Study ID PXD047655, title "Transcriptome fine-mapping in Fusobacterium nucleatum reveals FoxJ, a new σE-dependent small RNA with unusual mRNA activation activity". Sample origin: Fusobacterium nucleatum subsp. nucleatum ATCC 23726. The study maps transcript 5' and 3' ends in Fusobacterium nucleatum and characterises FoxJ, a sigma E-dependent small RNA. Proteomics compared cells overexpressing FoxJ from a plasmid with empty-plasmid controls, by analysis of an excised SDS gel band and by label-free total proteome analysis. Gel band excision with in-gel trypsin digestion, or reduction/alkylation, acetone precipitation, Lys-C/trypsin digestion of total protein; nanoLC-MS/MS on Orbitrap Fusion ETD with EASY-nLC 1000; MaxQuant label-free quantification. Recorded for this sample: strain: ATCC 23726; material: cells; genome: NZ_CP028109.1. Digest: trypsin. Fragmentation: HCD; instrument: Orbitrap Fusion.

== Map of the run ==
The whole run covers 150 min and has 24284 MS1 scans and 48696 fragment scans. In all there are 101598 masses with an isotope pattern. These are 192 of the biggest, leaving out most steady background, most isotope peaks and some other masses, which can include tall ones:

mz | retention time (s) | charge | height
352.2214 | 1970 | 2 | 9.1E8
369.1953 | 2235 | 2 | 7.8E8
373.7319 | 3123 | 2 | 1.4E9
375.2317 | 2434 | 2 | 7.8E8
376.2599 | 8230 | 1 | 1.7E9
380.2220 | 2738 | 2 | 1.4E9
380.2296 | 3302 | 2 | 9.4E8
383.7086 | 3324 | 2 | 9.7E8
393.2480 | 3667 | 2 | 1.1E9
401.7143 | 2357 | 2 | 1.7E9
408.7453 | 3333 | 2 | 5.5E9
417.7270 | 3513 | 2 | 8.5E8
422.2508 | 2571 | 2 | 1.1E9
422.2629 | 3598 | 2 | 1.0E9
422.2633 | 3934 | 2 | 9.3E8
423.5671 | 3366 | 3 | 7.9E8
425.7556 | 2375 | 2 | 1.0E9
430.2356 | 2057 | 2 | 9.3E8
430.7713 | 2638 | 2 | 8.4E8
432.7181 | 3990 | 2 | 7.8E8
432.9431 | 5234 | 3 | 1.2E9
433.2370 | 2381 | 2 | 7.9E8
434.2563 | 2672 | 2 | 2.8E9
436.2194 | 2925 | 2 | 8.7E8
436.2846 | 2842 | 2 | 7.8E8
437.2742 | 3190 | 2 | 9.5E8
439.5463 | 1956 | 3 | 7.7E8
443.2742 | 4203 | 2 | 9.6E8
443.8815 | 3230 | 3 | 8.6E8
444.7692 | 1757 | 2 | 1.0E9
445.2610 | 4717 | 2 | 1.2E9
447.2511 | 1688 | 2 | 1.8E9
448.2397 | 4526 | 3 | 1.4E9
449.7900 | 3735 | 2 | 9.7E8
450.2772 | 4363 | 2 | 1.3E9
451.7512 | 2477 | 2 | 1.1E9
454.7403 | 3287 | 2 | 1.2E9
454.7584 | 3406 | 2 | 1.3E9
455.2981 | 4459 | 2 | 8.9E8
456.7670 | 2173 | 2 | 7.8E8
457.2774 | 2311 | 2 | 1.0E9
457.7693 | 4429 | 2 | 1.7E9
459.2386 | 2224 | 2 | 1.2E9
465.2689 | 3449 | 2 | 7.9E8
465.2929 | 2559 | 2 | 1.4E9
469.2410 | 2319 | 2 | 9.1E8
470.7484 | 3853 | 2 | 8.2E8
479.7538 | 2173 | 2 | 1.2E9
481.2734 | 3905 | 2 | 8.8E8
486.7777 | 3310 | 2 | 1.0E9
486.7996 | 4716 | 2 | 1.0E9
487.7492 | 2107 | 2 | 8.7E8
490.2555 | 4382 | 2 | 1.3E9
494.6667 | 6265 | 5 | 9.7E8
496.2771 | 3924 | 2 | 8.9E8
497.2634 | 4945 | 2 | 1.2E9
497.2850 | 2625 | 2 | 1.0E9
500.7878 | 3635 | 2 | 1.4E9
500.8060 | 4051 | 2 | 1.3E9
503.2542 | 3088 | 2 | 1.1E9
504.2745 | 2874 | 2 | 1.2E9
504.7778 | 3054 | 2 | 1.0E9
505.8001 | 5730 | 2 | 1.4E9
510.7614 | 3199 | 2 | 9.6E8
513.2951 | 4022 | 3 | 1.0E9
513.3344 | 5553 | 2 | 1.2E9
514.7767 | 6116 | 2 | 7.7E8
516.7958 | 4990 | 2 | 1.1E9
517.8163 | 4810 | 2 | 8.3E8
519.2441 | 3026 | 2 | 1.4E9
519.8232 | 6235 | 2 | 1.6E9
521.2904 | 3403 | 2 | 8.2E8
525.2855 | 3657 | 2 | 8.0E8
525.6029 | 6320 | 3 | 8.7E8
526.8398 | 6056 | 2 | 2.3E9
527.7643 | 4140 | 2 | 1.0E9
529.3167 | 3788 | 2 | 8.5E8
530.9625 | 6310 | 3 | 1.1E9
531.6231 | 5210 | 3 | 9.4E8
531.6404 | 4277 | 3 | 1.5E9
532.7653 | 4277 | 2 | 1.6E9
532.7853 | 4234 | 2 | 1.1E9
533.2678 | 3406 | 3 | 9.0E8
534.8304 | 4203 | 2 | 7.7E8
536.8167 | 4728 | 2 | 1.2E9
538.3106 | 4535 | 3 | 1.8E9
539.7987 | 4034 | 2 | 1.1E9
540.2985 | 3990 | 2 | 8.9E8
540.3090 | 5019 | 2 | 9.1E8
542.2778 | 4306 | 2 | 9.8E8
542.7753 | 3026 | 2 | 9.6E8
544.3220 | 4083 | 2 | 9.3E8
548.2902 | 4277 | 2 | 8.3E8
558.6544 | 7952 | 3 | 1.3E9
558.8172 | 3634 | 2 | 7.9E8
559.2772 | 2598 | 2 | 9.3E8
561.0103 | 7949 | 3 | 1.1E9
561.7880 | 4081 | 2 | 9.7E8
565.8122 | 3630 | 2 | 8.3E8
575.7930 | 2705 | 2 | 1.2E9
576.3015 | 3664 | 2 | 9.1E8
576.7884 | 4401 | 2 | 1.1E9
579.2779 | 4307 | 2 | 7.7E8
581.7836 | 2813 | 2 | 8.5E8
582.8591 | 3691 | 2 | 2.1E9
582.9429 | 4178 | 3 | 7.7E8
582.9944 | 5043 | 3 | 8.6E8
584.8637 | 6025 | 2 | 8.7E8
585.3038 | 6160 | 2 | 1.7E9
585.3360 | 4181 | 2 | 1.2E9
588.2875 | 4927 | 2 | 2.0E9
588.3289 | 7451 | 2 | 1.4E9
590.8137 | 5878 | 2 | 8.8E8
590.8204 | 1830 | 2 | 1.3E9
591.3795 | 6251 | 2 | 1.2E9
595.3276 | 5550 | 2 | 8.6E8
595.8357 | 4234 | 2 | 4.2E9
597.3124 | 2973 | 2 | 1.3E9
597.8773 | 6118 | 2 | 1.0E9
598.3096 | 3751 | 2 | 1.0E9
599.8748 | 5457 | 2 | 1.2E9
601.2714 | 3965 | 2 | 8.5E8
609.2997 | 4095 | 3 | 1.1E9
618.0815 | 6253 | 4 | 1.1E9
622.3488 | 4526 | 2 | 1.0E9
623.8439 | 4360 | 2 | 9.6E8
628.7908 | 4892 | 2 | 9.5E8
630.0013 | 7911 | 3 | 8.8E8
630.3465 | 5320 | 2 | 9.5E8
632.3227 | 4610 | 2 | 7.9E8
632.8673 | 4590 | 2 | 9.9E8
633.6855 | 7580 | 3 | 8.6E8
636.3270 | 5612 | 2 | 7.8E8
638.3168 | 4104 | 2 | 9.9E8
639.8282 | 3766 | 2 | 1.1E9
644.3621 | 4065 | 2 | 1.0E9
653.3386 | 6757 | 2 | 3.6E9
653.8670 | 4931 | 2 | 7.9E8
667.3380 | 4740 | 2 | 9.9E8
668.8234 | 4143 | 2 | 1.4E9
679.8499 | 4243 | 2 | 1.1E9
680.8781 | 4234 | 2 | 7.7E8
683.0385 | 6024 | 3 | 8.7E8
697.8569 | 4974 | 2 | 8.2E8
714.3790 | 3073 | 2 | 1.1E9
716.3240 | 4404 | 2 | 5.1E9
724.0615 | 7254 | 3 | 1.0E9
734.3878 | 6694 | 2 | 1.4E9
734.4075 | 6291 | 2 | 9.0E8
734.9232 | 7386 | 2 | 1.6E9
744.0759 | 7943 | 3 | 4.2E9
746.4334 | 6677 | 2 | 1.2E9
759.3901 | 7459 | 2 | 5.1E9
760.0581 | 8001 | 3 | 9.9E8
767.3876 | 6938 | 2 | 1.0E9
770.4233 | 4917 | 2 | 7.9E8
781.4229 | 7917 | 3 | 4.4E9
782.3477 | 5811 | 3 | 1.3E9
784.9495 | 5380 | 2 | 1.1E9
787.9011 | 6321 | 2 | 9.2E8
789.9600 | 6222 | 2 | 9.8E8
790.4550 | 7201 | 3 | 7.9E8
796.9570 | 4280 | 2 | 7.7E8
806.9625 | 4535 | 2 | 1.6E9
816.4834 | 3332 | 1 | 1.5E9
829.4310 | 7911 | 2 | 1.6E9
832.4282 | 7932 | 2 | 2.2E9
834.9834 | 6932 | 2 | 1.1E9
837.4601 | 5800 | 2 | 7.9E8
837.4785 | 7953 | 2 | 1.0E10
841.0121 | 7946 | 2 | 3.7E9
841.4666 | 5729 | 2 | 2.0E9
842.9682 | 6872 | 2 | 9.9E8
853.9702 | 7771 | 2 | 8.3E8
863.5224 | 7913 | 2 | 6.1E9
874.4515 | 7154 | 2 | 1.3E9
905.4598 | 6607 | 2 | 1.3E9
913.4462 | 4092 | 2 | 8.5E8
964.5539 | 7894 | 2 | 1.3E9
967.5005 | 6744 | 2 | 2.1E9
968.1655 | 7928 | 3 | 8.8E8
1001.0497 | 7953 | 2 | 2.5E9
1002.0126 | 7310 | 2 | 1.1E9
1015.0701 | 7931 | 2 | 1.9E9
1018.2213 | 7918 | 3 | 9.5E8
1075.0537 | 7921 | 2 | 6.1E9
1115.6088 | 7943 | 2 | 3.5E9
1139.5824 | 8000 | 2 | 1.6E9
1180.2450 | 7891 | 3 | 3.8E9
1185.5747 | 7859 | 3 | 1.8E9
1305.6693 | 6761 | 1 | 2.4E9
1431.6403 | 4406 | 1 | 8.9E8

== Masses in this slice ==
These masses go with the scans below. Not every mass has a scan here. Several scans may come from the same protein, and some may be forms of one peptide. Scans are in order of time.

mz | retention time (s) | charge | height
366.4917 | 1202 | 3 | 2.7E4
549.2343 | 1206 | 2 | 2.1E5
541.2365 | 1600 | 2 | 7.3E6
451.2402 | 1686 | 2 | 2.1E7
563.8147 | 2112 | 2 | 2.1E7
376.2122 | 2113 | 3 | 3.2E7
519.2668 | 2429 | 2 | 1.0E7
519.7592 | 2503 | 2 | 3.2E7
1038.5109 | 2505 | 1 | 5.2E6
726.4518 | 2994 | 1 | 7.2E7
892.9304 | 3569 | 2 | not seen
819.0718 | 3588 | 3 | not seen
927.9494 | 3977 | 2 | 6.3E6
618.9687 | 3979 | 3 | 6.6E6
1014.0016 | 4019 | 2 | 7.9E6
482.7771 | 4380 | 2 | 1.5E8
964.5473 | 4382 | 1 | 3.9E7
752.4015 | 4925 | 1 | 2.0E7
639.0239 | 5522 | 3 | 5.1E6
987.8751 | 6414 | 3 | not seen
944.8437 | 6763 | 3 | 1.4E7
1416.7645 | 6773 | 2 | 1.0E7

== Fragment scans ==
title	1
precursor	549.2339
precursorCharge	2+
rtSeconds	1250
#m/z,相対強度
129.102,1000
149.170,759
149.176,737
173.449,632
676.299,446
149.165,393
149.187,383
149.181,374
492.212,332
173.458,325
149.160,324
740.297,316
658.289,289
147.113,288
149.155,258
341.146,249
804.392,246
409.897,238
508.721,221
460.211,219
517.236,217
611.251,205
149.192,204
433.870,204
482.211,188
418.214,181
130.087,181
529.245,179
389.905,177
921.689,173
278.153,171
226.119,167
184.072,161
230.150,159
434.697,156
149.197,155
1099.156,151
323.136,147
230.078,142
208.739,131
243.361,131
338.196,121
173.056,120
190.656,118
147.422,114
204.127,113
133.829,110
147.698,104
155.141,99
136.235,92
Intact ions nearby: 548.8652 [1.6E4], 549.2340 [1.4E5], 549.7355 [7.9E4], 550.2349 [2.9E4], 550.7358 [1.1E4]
Sequence: NDKEEGM[+15.9949]MK
Assignment confidence: strong
Could also be: NDKEEGMM[+15.9949]K - very weak
Marked peaks (best match):
129.10: y1-18
130.09: y1-17
147.11: y1
230.08: b2
278.15: y2
341.15: b3-17
418.21: y4-64
434.70: y7^2
460.21: y8-64^2
482.21: y4
492.21: y8^2
517.24: precursor-64^2
611.25: y5
676.30: y6-64
740.30: y6
804.39: y7-64

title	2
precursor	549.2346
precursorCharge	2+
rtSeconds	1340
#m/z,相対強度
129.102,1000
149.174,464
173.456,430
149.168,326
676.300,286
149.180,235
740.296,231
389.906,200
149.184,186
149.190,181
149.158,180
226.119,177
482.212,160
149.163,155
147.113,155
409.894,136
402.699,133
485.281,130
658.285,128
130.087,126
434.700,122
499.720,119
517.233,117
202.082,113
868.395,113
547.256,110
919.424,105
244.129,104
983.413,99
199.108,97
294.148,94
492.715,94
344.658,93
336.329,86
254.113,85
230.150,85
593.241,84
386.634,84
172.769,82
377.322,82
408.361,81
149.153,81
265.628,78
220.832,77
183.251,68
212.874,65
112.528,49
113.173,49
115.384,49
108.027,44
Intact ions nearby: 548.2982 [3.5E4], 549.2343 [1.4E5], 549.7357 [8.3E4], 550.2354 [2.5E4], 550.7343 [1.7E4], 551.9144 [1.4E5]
Same precursor as scan 1, but 2 min later. A modification may sit on another residue here, which would move the fragments between the two sites. The peaks in common include scan 1's y1, y4, y6 and y7^2.
Sequence: NDKEEGMM[+15.9949]K
Assignment confidence: strong
Could also be: NDKEEGM[+15.9949]MK - very weak
Marked peaks (best match):
129.10: y1-18
130.09: y1-17
147.11: y1
202.08: a2
230.15: y2-64
294.15: y2
402.70: y7-64^2
434.70: y7^2
482.21: y4
517.23: precursor-64^2
547.26: y5-64
593.24: y5-18
676.30: y6-64
740.30: y6
868.40: y7
919.42: y8-64
983.41: y8

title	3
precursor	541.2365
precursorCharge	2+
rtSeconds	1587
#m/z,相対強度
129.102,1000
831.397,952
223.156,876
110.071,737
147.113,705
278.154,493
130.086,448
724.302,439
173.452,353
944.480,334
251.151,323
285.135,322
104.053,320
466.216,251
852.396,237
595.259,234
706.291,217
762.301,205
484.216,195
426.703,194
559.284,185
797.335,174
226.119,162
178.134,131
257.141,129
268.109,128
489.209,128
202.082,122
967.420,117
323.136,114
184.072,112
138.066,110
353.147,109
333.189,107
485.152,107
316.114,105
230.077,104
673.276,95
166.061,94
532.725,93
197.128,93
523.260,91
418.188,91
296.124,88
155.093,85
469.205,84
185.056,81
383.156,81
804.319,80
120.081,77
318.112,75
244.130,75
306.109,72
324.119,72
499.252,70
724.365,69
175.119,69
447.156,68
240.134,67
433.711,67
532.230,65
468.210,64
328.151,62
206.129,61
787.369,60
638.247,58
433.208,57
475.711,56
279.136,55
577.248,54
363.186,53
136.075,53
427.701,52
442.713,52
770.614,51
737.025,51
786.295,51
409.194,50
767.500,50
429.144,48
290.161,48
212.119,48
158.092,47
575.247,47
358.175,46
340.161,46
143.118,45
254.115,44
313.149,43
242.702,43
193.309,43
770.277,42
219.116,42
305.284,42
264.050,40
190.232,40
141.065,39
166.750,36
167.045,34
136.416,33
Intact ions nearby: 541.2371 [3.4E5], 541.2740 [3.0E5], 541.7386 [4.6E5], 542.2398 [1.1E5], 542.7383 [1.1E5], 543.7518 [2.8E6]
Compared with scan 1, this peptide measures about 15.99 Da lighter. The peaks in common include scan 1's b2, y1 and y2. Shifted by that mass, divided by the ion's charge: scan 1's y4 to 466.22, y5 to 595.26, y6 to 724.30, y7^2 to 426.70, y8^2 to 484.22.
Sequence: NDKEEGMMK
Assignment confidence: very strong
Marked peaks:
104.05: Imm-M
129.10: y1-18
130.09: y1-17
147.11: y1
202.08: a2
230.08: b2
278.15: y2
316.11: internal EEG
318.11: internal EGM
340.16: b3-18
358.18: b3
409.19: y3
418.19: y7-17^2
426.70: y7^2
447.16: internal EEGM
466.22: y4
469.21: b4-18
484.22: y8^2
532.23: precursor-18^2
532.73: precursor-17^2
577.25: y5-18
595.26: y5
673.28: b6
706.29: y6-18
724.30: y6
804.32: b7
852.40: y7
967.42: y8

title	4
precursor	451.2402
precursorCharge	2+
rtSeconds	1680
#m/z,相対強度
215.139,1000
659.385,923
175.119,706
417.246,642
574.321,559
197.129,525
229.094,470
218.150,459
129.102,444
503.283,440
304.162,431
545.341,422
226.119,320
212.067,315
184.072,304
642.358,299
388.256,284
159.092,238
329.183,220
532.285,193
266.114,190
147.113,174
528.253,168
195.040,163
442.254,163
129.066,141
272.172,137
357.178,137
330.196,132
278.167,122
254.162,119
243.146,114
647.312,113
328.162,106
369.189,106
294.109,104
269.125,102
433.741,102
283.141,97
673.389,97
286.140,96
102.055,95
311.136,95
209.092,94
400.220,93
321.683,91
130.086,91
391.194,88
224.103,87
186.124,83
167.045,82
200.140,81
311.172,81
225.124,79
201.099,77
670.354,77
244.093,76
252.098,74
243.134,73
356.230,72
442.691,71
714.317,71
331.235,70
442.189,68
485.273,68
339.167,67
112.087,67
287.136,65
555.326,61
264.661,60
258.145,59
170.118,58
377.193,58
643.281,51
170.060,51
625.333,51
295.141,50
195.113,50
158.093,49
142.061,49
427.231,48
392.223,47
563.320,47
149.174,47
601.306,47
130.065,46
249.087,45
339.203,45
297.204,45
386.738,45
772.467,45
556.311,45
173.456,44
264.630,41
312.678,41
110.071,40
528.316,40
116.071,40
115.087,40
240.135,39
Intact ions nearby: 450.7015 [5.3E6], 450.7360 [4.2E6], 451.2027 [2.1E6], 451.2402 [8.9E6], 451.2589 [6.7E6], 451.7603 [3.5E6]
Sequence: NNVAN[+0.9840]GIAK
Assignment confidence: very strong
Marked peaks:
129.10: y1-18
130.09: y1-17
147.11: y1
200.14: y2-18
201.10: a2
212.07: b2-17
218.15: y2
229.09: b2
244.09: internal AN[+0.9840]G
286.14: internal VAN[+0.9840]
311.14: b3-17
328.16: b3
331.24: y3
357.18: internal AN[+0.9840]GI
388.26: y4
503.28: y5
574.32: y6
673.39: y7

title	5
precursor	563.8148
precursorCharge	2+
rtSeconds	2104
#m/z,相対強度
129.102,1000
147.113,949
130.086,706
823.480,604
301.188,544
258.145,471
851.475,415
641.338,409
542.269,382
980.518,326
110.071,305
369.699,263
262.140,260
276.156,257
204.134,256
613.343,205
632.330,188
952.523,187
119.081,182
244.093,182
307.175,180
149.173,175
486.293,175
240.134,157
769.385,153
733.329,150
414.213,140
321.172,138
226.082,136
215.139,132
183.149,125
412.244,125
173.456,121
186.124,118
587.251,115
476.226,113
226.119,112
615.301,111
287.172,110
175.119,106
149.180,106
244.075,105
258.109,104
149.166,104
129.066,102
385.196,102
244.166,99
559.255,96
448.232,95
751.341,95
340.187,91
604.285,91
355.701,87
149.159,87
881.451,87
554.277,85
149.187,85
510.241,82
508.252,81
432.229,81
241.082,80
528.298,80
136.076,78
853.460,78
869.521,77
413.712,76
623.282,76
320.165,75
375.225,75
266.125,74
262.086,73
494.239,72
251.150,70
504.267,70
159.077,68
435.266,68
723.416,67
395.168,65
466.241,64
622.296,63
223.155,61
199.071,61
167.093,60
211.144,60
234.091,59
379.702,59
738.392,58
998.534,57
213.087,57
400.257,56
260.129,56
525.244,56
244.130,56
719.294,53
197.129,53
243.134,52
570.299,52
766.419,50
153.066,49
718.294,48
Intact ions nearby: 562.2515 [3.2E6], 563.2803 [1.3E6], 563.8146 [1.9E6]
Sequence: AGEQRVPIEK
Assignment confidence: very strong
Marked peaks:
129.07: b2
129.10: y1-18
130.09: y1-17
147.11: y1
258.11: b3
258.15: y2-18
276.16: y2
321.17: b6^2
340.19: internal PIE
369.70: b7^2
414.21: internal EQR
435.27: y7^2
486.29: y4
525.24: b5-17
528.30: y9^2
542.27: b5
613.34: a6
641.34: b6
738.39: b7
823.48: a8
851.48: b8
869.52: y7
952.52: a9
980.52: b9

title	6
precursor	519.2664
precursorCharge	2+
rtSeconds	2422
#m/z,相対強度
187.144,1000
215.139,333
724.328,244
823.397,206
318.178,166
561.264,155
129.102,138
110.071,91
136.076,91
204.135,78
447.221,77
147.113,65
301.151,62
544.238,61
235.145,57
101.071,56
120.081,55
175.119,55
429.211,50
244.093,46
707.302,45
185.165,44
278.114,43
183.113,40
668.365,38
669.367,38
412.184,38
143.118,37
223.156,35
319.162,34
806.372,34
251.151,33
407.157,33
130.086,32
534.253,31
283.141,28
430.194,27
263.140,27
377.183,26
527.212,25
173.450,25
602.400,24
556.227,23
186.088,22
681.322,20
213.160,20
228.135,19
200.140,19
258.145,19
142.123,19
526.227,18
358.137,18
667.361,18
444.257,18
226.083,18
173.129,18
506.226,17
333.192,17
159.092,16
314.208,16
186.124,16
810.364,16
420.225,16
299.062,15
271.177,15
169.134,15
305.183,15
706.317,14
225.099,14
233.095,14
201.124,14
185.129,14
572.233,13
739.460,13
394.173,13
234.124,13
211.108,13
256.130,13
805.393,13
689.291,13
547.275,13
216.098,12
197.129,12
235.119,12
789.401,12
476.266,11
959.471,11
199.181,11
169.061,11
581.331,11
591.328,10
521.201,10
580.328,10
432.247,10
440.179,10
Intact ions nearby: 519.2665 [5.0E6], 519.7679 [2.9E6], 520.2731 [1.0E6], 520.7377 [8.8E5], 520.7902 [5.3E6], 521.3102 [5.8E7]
Sequence: TLVYNENGK
Assignment confidence: very strong
Marked peaks:
129.10: y1-18
130.09: y1-17
136.08: Imm-Y
147.11: y1
185.17: internal LV-28
186.12: y2-18
187.14: a2
197.13: b2-18
204.14: y2
213.16: internal LV
215.14: b2
216.10: internal NE-28
226.08: internal NE-18
235.15: internal VY-28
244.09: internal NE
263.14: internal VY
278.11: internal YN
301.15: y3-17
314.21: b3
318.18: y3
358.14: internal NEN
377.18: internal VYN
407.16: internal YNE
429.21: y4-18
430.19: y4-17
447.22: y4
506.23: internal VYNE
521.20: internal YNEN
544.24: y5-17
561.26: y5
706.32: y6-18
707.30: y6-17
724.33: y6
805.39: y7-18
806.37: y7-17
823.40: y7

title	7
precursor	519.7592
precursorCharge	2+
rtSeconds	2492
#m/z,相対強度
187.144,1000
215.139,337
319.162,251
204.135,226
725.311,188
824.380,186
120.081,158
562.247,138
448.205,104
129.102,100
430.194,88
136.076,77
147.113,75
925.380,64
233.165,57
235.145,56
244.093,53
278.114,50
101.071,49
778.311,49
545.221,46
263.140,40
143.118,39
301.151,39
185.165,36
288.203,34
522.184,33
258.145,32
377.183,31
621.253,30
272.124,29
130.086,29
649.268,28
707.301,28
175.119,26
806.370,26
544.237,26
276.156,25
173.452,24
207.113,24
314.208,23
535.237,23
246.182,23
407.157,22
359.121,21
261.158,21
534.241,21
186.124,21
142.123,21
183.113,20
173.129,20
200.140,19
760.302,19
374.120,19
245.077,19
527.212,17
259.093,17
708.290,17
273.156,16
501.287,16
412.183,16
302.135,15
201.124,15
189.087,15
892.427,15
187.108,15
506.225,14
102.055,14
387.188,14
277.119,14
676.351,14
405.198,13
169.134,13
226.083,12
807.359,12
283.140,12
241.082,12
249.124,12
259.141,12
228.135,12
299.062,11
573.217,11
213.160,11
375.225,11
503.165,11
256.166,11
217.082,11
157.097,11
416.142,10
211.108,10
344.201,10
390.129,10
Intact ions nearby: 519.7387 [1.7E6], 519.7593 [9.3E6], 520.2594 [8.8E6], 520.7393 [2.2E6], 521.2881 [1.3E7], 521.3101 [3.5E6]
Relative to scan 6, this peptide measures about 0.99 Da heavier. The peaks in common include that scan's b2, b3, y1 and y2. Shifted by that mass: that scan's y3 to 319.16, y4 to 448.21, y5 to 562.25, y6 to 725.31, y7 to 824.38.
Sequence: TLVYNEN[+0.9840]GK
Assignment confidence: very strong
Marked peaks:
102.06: Imm-E
129.10: y1-18
130.09: y1-17
136.08: Imm-Y
147.11: y1
185.17: internal LV-28
186.12: y2-18
187.11: y2-17
187.14: a2
204.14: y2
213.16: internal LV
215.14: b2
217.08: internal EN[+0.9840]-28
226.08: internal NE-18
235.15: internal VY-28
244.09: internal NE
245.08: internal EN[+0.9840]
263.14: internal VY
278.11: internal YN
301.15: y3-18
302.14: y3-17
314.21: b3
319.16: y3
359.12: internal NEN[+0.9840]
377.18: internal VYN
407.16: internal YNE
416.14: internal NEN[+0.9840]G
430.19: y4-18
448.21: y4
506.23: internal VYNE
522.18: internal YNEN[+0.9840]
544.24: y5-18
545.22: y5-17
562.25: y5
707.30: y6-18
708.29: y6-17
725.31: y6
806.37: y7-18
807.36: y7-17
824.38: y7

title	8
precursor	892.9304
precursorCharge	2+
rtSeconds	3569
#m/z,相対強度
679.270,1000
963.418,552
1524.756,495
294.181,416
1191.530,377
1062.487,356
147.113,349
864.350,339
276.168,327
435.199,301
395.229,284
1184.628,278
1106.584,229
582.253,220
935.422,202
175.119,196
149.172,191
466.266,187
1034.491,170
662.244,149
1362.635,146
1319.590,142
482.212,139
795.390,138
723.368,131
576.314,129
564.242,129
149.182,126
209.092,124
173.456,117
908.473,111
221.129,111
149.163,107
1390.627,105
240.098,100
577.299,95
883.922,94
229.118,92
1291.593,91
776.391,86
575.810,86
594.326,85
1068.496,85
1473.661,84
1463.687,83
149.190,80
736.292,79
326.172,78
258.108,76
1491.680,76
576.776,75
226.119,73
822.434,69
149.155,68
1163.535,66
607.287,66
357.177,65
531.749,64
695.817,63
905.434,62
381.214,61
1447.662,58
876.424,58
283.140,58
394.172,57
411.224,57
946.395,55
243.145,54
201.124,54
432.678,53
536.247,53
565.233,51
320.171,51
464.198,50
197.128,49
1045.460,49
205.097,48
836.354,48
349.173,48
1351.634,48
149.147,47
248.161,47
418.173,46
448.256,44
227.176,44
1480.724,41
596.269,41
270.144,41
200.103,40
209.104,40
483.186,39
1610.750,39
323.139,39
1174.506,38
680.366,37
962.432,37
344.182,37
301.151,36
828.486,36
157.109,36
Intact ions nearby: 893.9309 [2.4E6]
Sequence: RYDEN[+0.9840]GQVVEQATFK
Assignment confidence: very strong
Marked peaks:
147.11: y1
200.10: internal QA
201.12: internal VE-28
229.12: internal VE
240.10: internal EQ-18
258.11: internal EQ
283.14: internal QAT-18
294.18: y2
301.15: internal QAT
320.17: b2
357.18: internal VEQ
395.23: y3
418.17: b3-17
432.68: b7^2
435.20: b3
448.26: y4-18
466.27: y4
482.21: b8^2
531.75: b9^2
536.25: a4
564.24: b4
576.31: y5-18
577.30: y5-17
594.33: y5
596.27: b10^2
662.24: b5-17
679.27: b5
695.82: b12^2
723.37: y6
736.29: b6
822.43: y7
836.35: a7
864.35: b7
883.92: precursor-18^2
935.42: a8
946.40: b8-17
963.42: b8
1034.49: a9
1045.46: b9-17
1062.49: b9
1106.58: y10
1163.54: a10
1174.51: b10-17
1191.53: b10
1291.59: a11
1319.59: b11
1362.64: a12
1390.63: b12
1447.66: y13-18
1463.69: a13
1473.66: b13-18
1491.68: b13

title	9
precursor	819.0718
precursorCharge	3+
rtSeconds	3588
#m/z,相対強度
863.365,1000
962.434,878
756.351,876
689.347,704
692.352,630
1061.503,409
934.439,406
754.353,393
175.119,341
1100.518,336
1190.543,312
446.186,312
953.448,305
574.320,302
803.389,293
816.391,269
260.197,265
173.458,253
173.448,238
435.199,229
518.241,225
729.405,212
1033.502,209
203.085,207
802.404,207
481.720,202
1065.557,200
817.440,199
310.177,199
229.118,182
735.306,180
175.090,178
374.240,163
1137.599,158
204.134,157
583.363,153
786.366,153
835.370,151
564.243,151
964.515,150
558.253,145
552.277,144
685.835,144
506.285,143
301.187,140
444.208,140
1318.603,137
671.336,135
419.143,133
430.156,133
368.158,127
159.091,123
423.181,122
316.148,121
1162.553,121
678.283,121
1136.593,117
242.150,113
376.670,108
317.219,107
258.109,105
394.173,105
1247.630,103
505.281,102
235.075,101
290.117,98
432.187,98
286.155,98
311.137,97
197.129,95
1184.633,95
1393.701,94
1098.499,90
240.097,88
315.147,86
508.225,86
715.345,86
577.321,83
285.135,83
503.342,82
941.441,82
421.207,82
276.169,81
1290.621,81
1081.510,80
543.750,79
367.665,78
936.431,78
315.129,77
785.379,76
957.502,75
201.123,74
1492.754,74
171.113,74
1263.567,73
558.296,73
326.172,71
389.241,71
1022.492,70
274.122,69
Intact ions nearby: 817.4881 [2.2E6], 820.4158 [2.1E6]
Sequence: RYDENGQVVEQATFKN[+0.9840]GQEIK with an M+1 precursor
Assignment confidence: strong
Marked peaks:
260.20: y2
315.13: internal GQE
368.16: b6^2
389.24: y3
423.18: b7-18^2
430.16: internal N[+0.9840]GQE
432.19: b7^2
435.20: b3
481.72: b8^2
564.24: b4
574.32: y5
671.34: y6-18
678.28: b5
689.35: y6
735.31: b6
817.44: y7
835.37: a7
863.37: b7
934.44: a8
962.43: b8
964.52: y8
1033.50: a9
1061.50: b9
1065.56: y9
1136.59: y10
1137.60: y10 M+1
1162.55: a10
1190.54: b10
1247.63: y11-17
1318.60: b11
1393.70: y12
1492.75: y13

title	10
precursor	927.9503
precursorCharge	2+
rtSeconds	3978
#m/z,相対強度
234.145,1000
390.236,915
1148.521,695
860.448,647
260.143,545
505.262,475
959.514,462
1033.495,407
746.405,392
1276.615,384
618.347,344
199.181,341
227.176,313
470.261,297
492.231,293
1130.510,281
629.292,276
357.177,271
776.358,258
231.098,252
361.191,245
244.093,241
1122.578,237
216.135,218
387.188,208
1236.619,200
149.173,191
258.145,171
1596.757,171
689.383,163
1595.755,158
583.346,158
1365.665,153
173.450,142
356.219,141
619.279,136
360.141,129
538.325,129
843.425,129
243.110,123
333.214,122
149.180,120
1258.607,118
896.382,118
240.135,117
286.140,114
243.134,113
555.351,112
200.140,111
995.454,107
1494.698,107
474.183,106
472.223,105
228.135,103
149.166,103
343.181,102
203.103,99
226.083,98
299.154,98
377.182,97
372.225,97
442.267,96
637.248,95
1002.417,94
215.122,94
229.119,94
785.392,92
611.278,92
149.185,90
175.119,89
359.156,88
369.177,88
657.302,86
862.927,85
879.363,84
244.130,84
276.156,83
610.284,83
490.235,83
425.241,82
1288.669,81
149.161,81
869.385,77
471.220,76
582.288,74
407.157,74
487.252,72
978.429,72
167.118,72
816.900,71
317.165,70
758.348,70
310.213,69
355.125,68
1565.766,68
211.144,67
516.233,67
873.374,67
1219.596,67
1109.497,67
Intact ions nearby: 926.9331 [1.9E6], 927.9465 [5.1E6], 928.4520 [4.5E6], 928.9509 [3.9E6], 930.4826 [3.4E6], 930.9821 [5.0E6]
Sequence: MKTEENYVNGALDGVSK
Assignment confidence: very strong
Marked peaks:
203.10: internal TE-28
216.14: y2-18
226.08: internal EN-18
229.12: internal LD
231.10: internal TE
234.15: y2
243.11: internal NGA
244.09: internal EN
244.13: internal GVS
260.14: b2
286.14: internal LDG
333.21: y3
343.18: b3-18
357.18: internal GALD
359.16: internal DGVS
360.14: internal TEE
361.19: b3
372.23: y4-18
377.18: internal NYV
390.24: y4
407.16: internal ENY
472.22: b4-18
474.18: internal TEEN
487.25: y5-18
490.24: b4
505.26: y5
618.35: y6
619.28: b5
689.38: y7
746.41: y8
843.43: y9-17
860.45: y9
879.36: b7-17
896.38: b7
959.51: y10
978.43: b8-17
995.45: b8
1109.50: b9
1122.58: y11
1219.60: y12-17
1236.62: y12
1365.67: y13
1494.70: y14
1595.76: y15
1596.76: y15 M+1

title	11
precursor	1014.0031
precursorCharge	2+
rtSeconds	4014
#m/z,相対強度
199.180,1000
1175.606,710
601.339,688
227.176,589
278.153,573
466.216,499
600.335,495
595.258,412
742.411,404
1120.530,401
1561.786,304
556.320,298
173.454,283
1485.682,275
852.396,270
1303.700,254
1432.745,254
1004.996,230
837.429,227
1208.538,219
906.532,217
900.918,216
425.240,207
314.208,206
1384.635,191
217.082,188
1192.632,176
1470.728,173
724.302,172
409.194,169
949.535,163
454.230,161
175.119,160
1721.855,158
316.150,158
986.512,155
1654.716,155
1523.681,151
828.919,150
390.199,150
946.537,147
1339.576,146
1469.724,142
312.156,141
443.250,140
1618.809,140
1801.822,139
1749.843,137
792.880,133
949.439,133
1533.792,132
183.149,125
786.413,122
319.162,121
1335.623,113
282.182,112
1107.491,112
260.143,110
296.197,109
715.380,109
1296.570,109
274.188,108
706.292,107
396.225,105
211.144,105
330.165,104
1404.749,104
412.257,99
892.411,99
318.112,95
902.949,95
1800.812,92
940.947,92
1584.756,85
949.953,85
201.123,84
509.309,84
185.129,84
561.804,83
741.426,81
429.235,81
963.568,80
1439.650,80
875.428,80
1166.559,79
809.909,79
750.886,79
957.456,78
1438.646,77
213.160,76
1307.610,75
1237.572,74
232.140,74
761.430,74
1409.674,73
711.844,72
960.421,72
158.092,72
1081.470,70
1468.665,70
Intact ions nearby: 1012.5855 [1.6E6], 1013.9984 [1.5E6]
Relative to scan 3, this peptide measures about 945.53 Da heavier. Recurring here: scan 3's y2, y3, y4, y5, y6 and y7. Shifted by that mass: that scan's b2 to 1175.61 (b10 here), b3 to 1303.70 (b11 here), b6 to 1618.81 (b14 here), b7 to 1749.84 (b15 here).
Sequence: LLSEVTFRNDKEEGMMK
Assignment confidence: very strong
Marked peaks:
199.18: a2
201.12: internal LS
217.08: internal SE
227.18: b2
260.14: y2-18
278.15: y2
296.20: b3-18
312.16: internal LSE-18
314.21: b3
316.15: internal SEV
318.11: internal EGM
330.17: internal LSE
409.19: y3
425.24: b4-18
429.24: internal LSEV
443.25: b4
466.22: y4
595.26: y5
706.29: y6-18
724.30: y6
792.88: y13^2
809.91: b14^2
852.40: y7
875.43: b15^2
892.41: y15-17^2
900.92: y15^2
940.95: b16^2
946.54: b8
957.46: y16^2
1005.00: precursor-18^2
1081.47: y9
1175.61: b10
1237.57: y10
1303.70: b11
1384.64: y11
1404.75: a12
1432.75: b12
1468.67: y12-17
1485.68: y12
1533.79: a13
1561.79: b13
1584.76: y13
1618.81: b14
1721.86: a15
1749.84: b15
1800.81: y15
1801.82: y15 M+1

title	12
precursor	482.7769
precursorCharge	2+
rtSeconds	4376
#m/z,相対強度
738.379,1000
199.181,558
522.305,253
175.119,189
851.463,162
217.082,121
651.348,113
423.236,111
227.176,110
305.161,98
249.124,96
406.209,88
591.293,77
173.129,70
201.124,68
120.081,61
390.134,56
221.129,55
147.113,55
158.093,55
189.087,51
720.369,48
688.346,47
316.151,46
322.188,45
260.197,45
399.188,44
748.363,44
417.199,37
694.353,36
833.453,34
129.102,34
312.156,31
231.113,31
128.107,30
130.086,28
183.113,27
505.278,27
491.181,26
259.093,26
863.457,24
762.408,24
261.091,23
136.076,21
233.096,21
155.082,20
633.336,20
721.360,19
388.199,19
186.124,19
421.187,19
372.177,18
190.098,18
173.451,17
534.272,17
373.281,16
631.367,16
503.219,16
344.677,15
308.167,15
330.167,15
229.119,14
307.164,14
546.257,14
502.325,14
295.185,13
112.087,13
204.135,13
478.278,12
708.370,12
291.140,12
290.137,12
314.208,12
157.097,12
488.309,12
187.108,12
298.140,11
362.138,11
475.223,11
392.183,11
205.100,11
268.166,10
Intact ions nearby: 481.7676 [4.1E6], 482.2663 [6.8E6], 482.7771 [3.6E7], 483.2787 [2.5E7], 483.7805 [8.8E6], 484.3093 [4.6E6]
Against scan 11, the neutral mass is about 1062.45 Da lighter. The peaks in common include scan 11's b2 and b3. Shifted by that mass: scan 11's y10 to 175.12 (y1 here), y11 to 322.19 (y2 here), y12 to 423.24 (y3 here), y13 to 522.31 (y4 here).
Sequence: LLSEVTFR
Assignment confidence: very strong
Marked peaks:
112.09: Imm-R-17
120.08: Imm-F
158.09: y1-17
173.13: internal LS-28
175.12: y1
183.11: internal LS-18
189.09: internal SE-28
199.18: a2
201.12: internal LS
217.08: internal SE
221.13: internal TF-28
227.18: b2
229.12: internal EV
231.11: internal TF-18
249.12: internal TF
298.14: internal SEV-18
305.16: y2-17
312.16: internal LSE-18
314.21: b3
316.15: internal SEV
322.19: y2
330.17: internal LSE
406.21: y3-17
417.20: internal SEVT
423.24: y3
505.28: y4-17
522.31: y4
633.34: y5-18
651.35: y5
720.37: y6-18
721.36: y6-17
738.38: y6
833.45: y7-18
851.46: y7

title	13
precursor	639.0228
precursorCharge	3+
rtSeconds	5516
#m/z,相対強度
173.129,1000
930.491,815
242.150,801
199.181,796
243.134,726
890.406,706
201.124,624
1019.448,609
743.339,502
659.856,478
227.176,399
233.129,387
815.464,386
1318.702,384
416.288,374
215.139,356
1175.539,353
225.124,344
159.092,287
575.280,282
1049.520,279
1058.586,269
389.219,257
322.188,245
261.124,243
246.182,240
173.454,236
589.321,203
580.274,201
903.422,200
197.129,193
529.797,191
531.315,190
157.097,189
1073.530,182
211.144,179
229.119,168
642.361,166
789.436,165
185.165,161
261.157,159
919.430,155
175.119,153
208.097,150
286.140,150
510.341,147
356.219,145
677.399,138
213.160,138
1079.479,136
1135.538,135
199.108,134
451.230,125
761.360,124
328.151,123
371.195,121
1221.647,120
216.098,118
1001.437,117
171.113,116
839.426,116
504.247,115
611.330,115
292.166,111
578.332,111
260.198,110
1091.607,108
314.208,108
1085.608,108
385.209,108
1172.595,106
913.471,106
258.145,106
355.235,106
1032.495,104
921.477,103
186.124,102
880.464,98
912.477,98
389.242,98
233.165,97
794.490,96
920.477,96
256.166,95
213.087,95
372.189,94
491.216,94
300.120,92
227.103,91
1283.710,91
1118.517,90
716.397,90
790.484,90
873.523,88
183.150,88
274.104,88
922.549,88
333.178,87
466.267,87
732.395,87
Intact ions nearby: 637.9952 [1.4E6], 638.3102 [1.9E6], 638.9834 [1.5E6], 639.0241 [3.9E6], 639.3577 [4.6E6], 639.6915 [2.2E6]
Sequence: LQLEIPYKN[+0.9840]GQVDGLVK
Assignment confidence: very strong
Marked peaks:
225.12: b2-17
242.15: b2
246.18: y2
286.14: internal DGL
355.24: b3
356.22: internal LEI
371.20: internal QLE
385.21: internal VDGL
389.22: internal PYK
416.29: y4
466.27: b4-18
504.25: internal PYKN[+0.9840]
529.80: y10^2
531.32: y5
611.33: y11^2
659.86: y12^2
716.40: y13^2
815.46: y8
912.48: y9-18
913.47: y9-17
930.49: y9
1058.59: y10
1221.65: y11
1318.70: y12

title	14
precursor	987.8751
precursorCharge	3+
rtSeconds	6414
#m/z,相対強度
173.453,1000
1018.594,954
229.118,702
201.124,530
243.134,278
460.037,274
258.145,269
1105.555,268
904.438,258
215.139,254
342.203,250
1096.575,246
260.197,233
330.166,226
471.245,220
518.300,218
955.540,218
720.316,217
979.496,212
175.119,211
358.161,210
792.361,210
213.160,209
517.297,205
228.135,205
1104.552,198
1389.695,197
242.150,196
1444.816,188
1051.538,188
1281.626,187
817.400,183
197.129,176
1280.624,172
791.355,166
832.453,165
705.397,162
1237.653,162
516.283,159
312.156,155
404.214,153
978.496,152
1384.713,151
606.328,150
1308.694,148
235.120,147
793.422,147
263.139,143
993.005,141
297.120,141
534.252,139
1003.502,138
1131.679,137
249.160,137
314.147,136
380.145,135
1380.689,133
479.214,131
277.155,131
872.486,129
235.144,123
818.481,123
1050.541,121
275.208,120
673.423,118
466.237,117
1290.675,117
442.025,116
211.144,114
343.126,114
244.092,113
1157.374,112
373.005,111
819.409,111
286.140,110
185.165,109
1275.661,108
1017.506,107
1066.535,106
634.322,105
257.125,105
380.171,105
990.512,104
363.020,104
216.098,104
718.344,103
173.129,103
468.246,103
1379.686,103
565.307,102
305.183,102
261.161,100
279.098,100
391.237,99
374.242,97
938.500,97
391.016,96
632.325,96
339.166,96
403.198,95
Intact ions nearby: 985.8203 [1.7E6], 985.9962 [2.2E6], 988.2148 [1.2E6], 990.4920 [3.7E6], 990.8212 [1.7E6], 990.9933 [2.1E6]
Sequence: VELNQQTSLVYLQGQQIPFTGIVEKK with an M+1 precursor
Assignment confidence: strong
Marked peaks:
201.12: a2
229.12: b2
275.21: y2
342.20: b3
673.42: y6
1018.59: y9
1131.68: y10
1275.66: b11
1444.82: y13

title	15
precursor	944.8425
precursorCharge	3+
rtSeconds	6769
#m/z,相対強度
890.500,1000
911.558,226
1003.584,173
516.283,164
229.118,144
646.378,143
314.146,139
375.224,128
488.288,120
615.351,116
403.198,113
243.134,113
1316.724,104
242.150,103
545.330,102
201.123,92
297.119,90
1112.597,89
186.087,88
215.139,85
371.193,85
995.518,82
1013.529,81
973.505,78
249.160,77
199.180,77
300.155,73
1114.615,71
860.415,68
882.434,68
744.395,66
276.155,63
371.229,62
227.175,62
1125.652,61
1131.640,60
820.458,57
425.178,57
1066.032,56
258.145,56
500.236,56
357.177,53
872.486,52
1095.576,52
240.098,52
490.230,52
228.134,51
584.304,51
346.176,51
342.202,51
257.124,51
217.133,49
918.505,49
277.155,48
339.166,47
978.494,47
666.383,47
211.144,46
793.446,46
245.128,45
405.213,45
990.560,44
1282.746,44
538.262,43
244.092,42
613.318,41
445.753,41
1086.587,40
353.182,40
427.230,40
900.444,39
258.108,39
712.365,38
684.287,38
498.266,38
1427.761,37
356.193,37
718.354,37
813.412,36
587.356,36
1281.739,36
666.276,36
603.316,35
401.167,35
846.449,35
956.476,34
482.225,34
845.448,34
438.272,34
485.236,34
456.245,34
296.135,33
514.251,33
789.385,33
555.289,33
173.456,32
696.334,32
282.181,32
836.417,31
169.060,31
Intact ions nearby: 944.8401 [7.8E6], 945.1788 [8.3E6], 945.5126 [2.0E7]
Sequence: VELNQQTSLVYLQGQQIPFTGIVEK
Assignment confidence: very strong
Marked peaks:
186.09: internal QG
201.12: a2
211.14: internal IP
215.14: internal EL-28
217.13: internal PF-28
228.13: internal LN
229.12: b2
242.15: internal LQ
243.13: internal EL
245.13: internal PF
249.16: internal YL-28
257.12: internal QQ
258.15: y2-18
276.16: y2
277.16: internal YL
314.15: internal QGQ
339.17: internal ELN-18
342.20: b3
346.18: internal PFT
356.19: internal LNQ
357.18: internal ELN
371.23: internal TGIV
375.22: y3
403.20: internal PFTG
405.21: internal YLQ
427.23: internal LQGQ
445.75: y8^2
456.25: b4
485.24: internal ELNQ
516.28: internal PFTGI
545.33: y5
584.30: b5
615.35: internal PFTGIV
646.38: y6
712.37: b6
793.45: y7
813.41: b7
872.49: y8-18
882.43: b8-18
890.50: y8
900.44: b8
995.52: b9-18
1003.58: y9
1013.53: b9
1095.58: b10-17
1112.60: b10
1114.62: y10-17
1131.64: y10
1316.72: y12
1427.76: y13-17

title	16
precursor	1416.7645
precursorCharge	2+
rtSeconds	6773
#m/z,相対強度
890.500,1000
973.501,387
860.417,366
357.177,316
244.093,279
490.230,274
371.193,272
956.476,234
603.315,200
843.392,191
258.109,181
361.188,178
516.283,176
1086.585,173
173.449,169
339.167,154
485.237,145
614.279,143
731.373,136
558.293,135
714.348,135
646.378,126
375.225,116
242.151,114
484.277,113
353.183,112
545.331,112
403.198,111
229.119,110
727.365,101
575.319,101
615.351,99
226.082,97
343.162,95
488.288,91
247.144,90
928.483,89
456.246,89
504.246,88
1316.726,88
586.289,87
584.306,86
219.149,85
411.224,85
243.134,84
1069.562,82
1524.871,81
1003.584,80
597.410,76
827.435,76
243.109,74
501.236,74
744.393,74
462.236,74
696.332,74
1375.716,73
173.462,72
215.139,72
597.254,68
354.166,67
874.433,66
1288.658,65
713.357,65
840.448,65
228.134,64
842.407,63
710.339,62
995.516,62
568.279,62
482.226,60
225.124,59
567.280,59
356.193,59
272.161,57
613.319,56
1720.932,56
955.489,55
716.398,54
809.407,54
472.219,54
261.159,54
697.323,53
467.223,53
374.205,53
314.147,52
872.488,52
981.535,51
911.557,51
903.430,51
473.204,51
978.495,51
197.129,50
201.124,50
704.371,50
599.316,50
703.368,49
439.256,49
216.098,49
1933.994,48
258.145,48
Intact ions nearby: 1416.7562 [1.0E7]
Same neutral mass as scan 15, in a different charge state and at about the same time. Shared peaks include that scan's b4, b5, y3, y5, y6, y8, y9 and y12.
Sequence: VELNQQTSLVYLQGQQIPFTGIVEK
Assignment confidence: strong
Marked peaks:
201.12: a2
229.12: b2
258.15: y2-18
375.23: y3
456.25: b4
545.33: y5
567.28: b5-17
584.31: b5
646.38: y6
872.49: y8-18
890.50: y8
995.52: b9-18
1003.58: y9
1316.73: y12
1720.93: y15

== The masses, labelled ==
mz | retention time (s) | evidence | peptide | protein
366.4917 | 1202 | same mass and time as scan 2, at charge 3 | NDKEEGMM[+15.9949]K (site uncertain) | MORN repeat protein (D5RE83)
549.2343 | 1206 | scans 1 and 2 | NDKEEGMM[+15.9949]K (site uncertain) | MORN repeat protein (D5RE83)
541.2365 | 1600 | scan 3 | NDKEEGMMK | MORN repeat protein (D5RE83)
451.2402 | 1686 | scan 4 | NNVAN[+0.9840]GIAK | MORN repeat protein (D5RE83)
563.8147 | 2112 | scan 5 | AGEQRVPIEK | MORN repeat protein (D5RE83)
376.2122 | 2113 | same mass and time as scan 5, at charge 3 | AGEQRVPIEK | MORN repeat protein (D5RE83)
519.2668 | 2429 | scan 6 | TLVYNENGK | MORN repeat protein (D5RE83)
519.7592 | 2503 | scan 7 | TLVYNEN[+0.9840]GK | MORN repeat protein (D5RE83)
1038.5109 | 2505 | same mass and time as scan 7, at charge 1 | TLVYNEN[+0.9840]GK | MORN repeat protein (D5RE83)
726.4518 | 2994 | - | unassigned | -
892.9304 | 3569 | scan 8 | RYDEN[+0.9840]GQVVEQATFK | MORN repeat protein (D5RE83)
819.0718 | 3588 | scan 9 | RYDENGQVVEQATFKN[+0.9840]GQEIK with an M+1 precursor | MORN repeat protein (D5RE83)
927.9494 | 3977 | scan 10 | MKTEENYVNGALDGVSK | MORN repeat protein (D5RE83)
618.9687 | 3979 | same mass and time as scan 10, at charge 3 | MKTEENYVNGALDGVSK | MORN repeat protein (D5RE83)
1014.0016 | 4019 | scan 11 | LLSEVTFRNDKEEGMMK | MORN repeat protein (D5RE83)
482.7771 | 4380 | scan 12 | LLSEVTFR | MORN repeat protein (D5RE83)
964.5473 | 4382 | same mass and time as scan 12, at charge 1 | LLSEVTFR | MORN repeat protein (D5RE83)
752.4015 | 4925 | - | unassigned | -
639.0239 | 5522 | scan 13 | LQLEIPYKN[+0.9840]GQVDGLVK | MORN repeat protein (D5RE83)
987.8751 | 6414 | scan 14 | VELNQQTSLVYLQGQQIPFTGIVEKK with an M+1 precursor | MORN repeat protein (D5RE83)
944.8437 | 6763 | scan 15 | VELNQQTSLVYLQGQQIPFTGIVEK | MORN repeat protein (D5RE83)
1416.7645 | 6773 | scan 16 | VELNQQTSLVYLQGQQIPFTGIVEK | MORN repeat protein (D5RE83)

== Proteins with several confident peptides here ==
- Scans 1, 2, 3, 4, 5, 6, 7, 8, 9, 10, 11, 12, 13, 14, 15 and 16: 12 peptides of MORN repeat protein (HMPREF0397_1518, D5RE83). These scans cover residues 19-54, 75-100, 140-148, 180-196 and 204-241 of its 243 residues.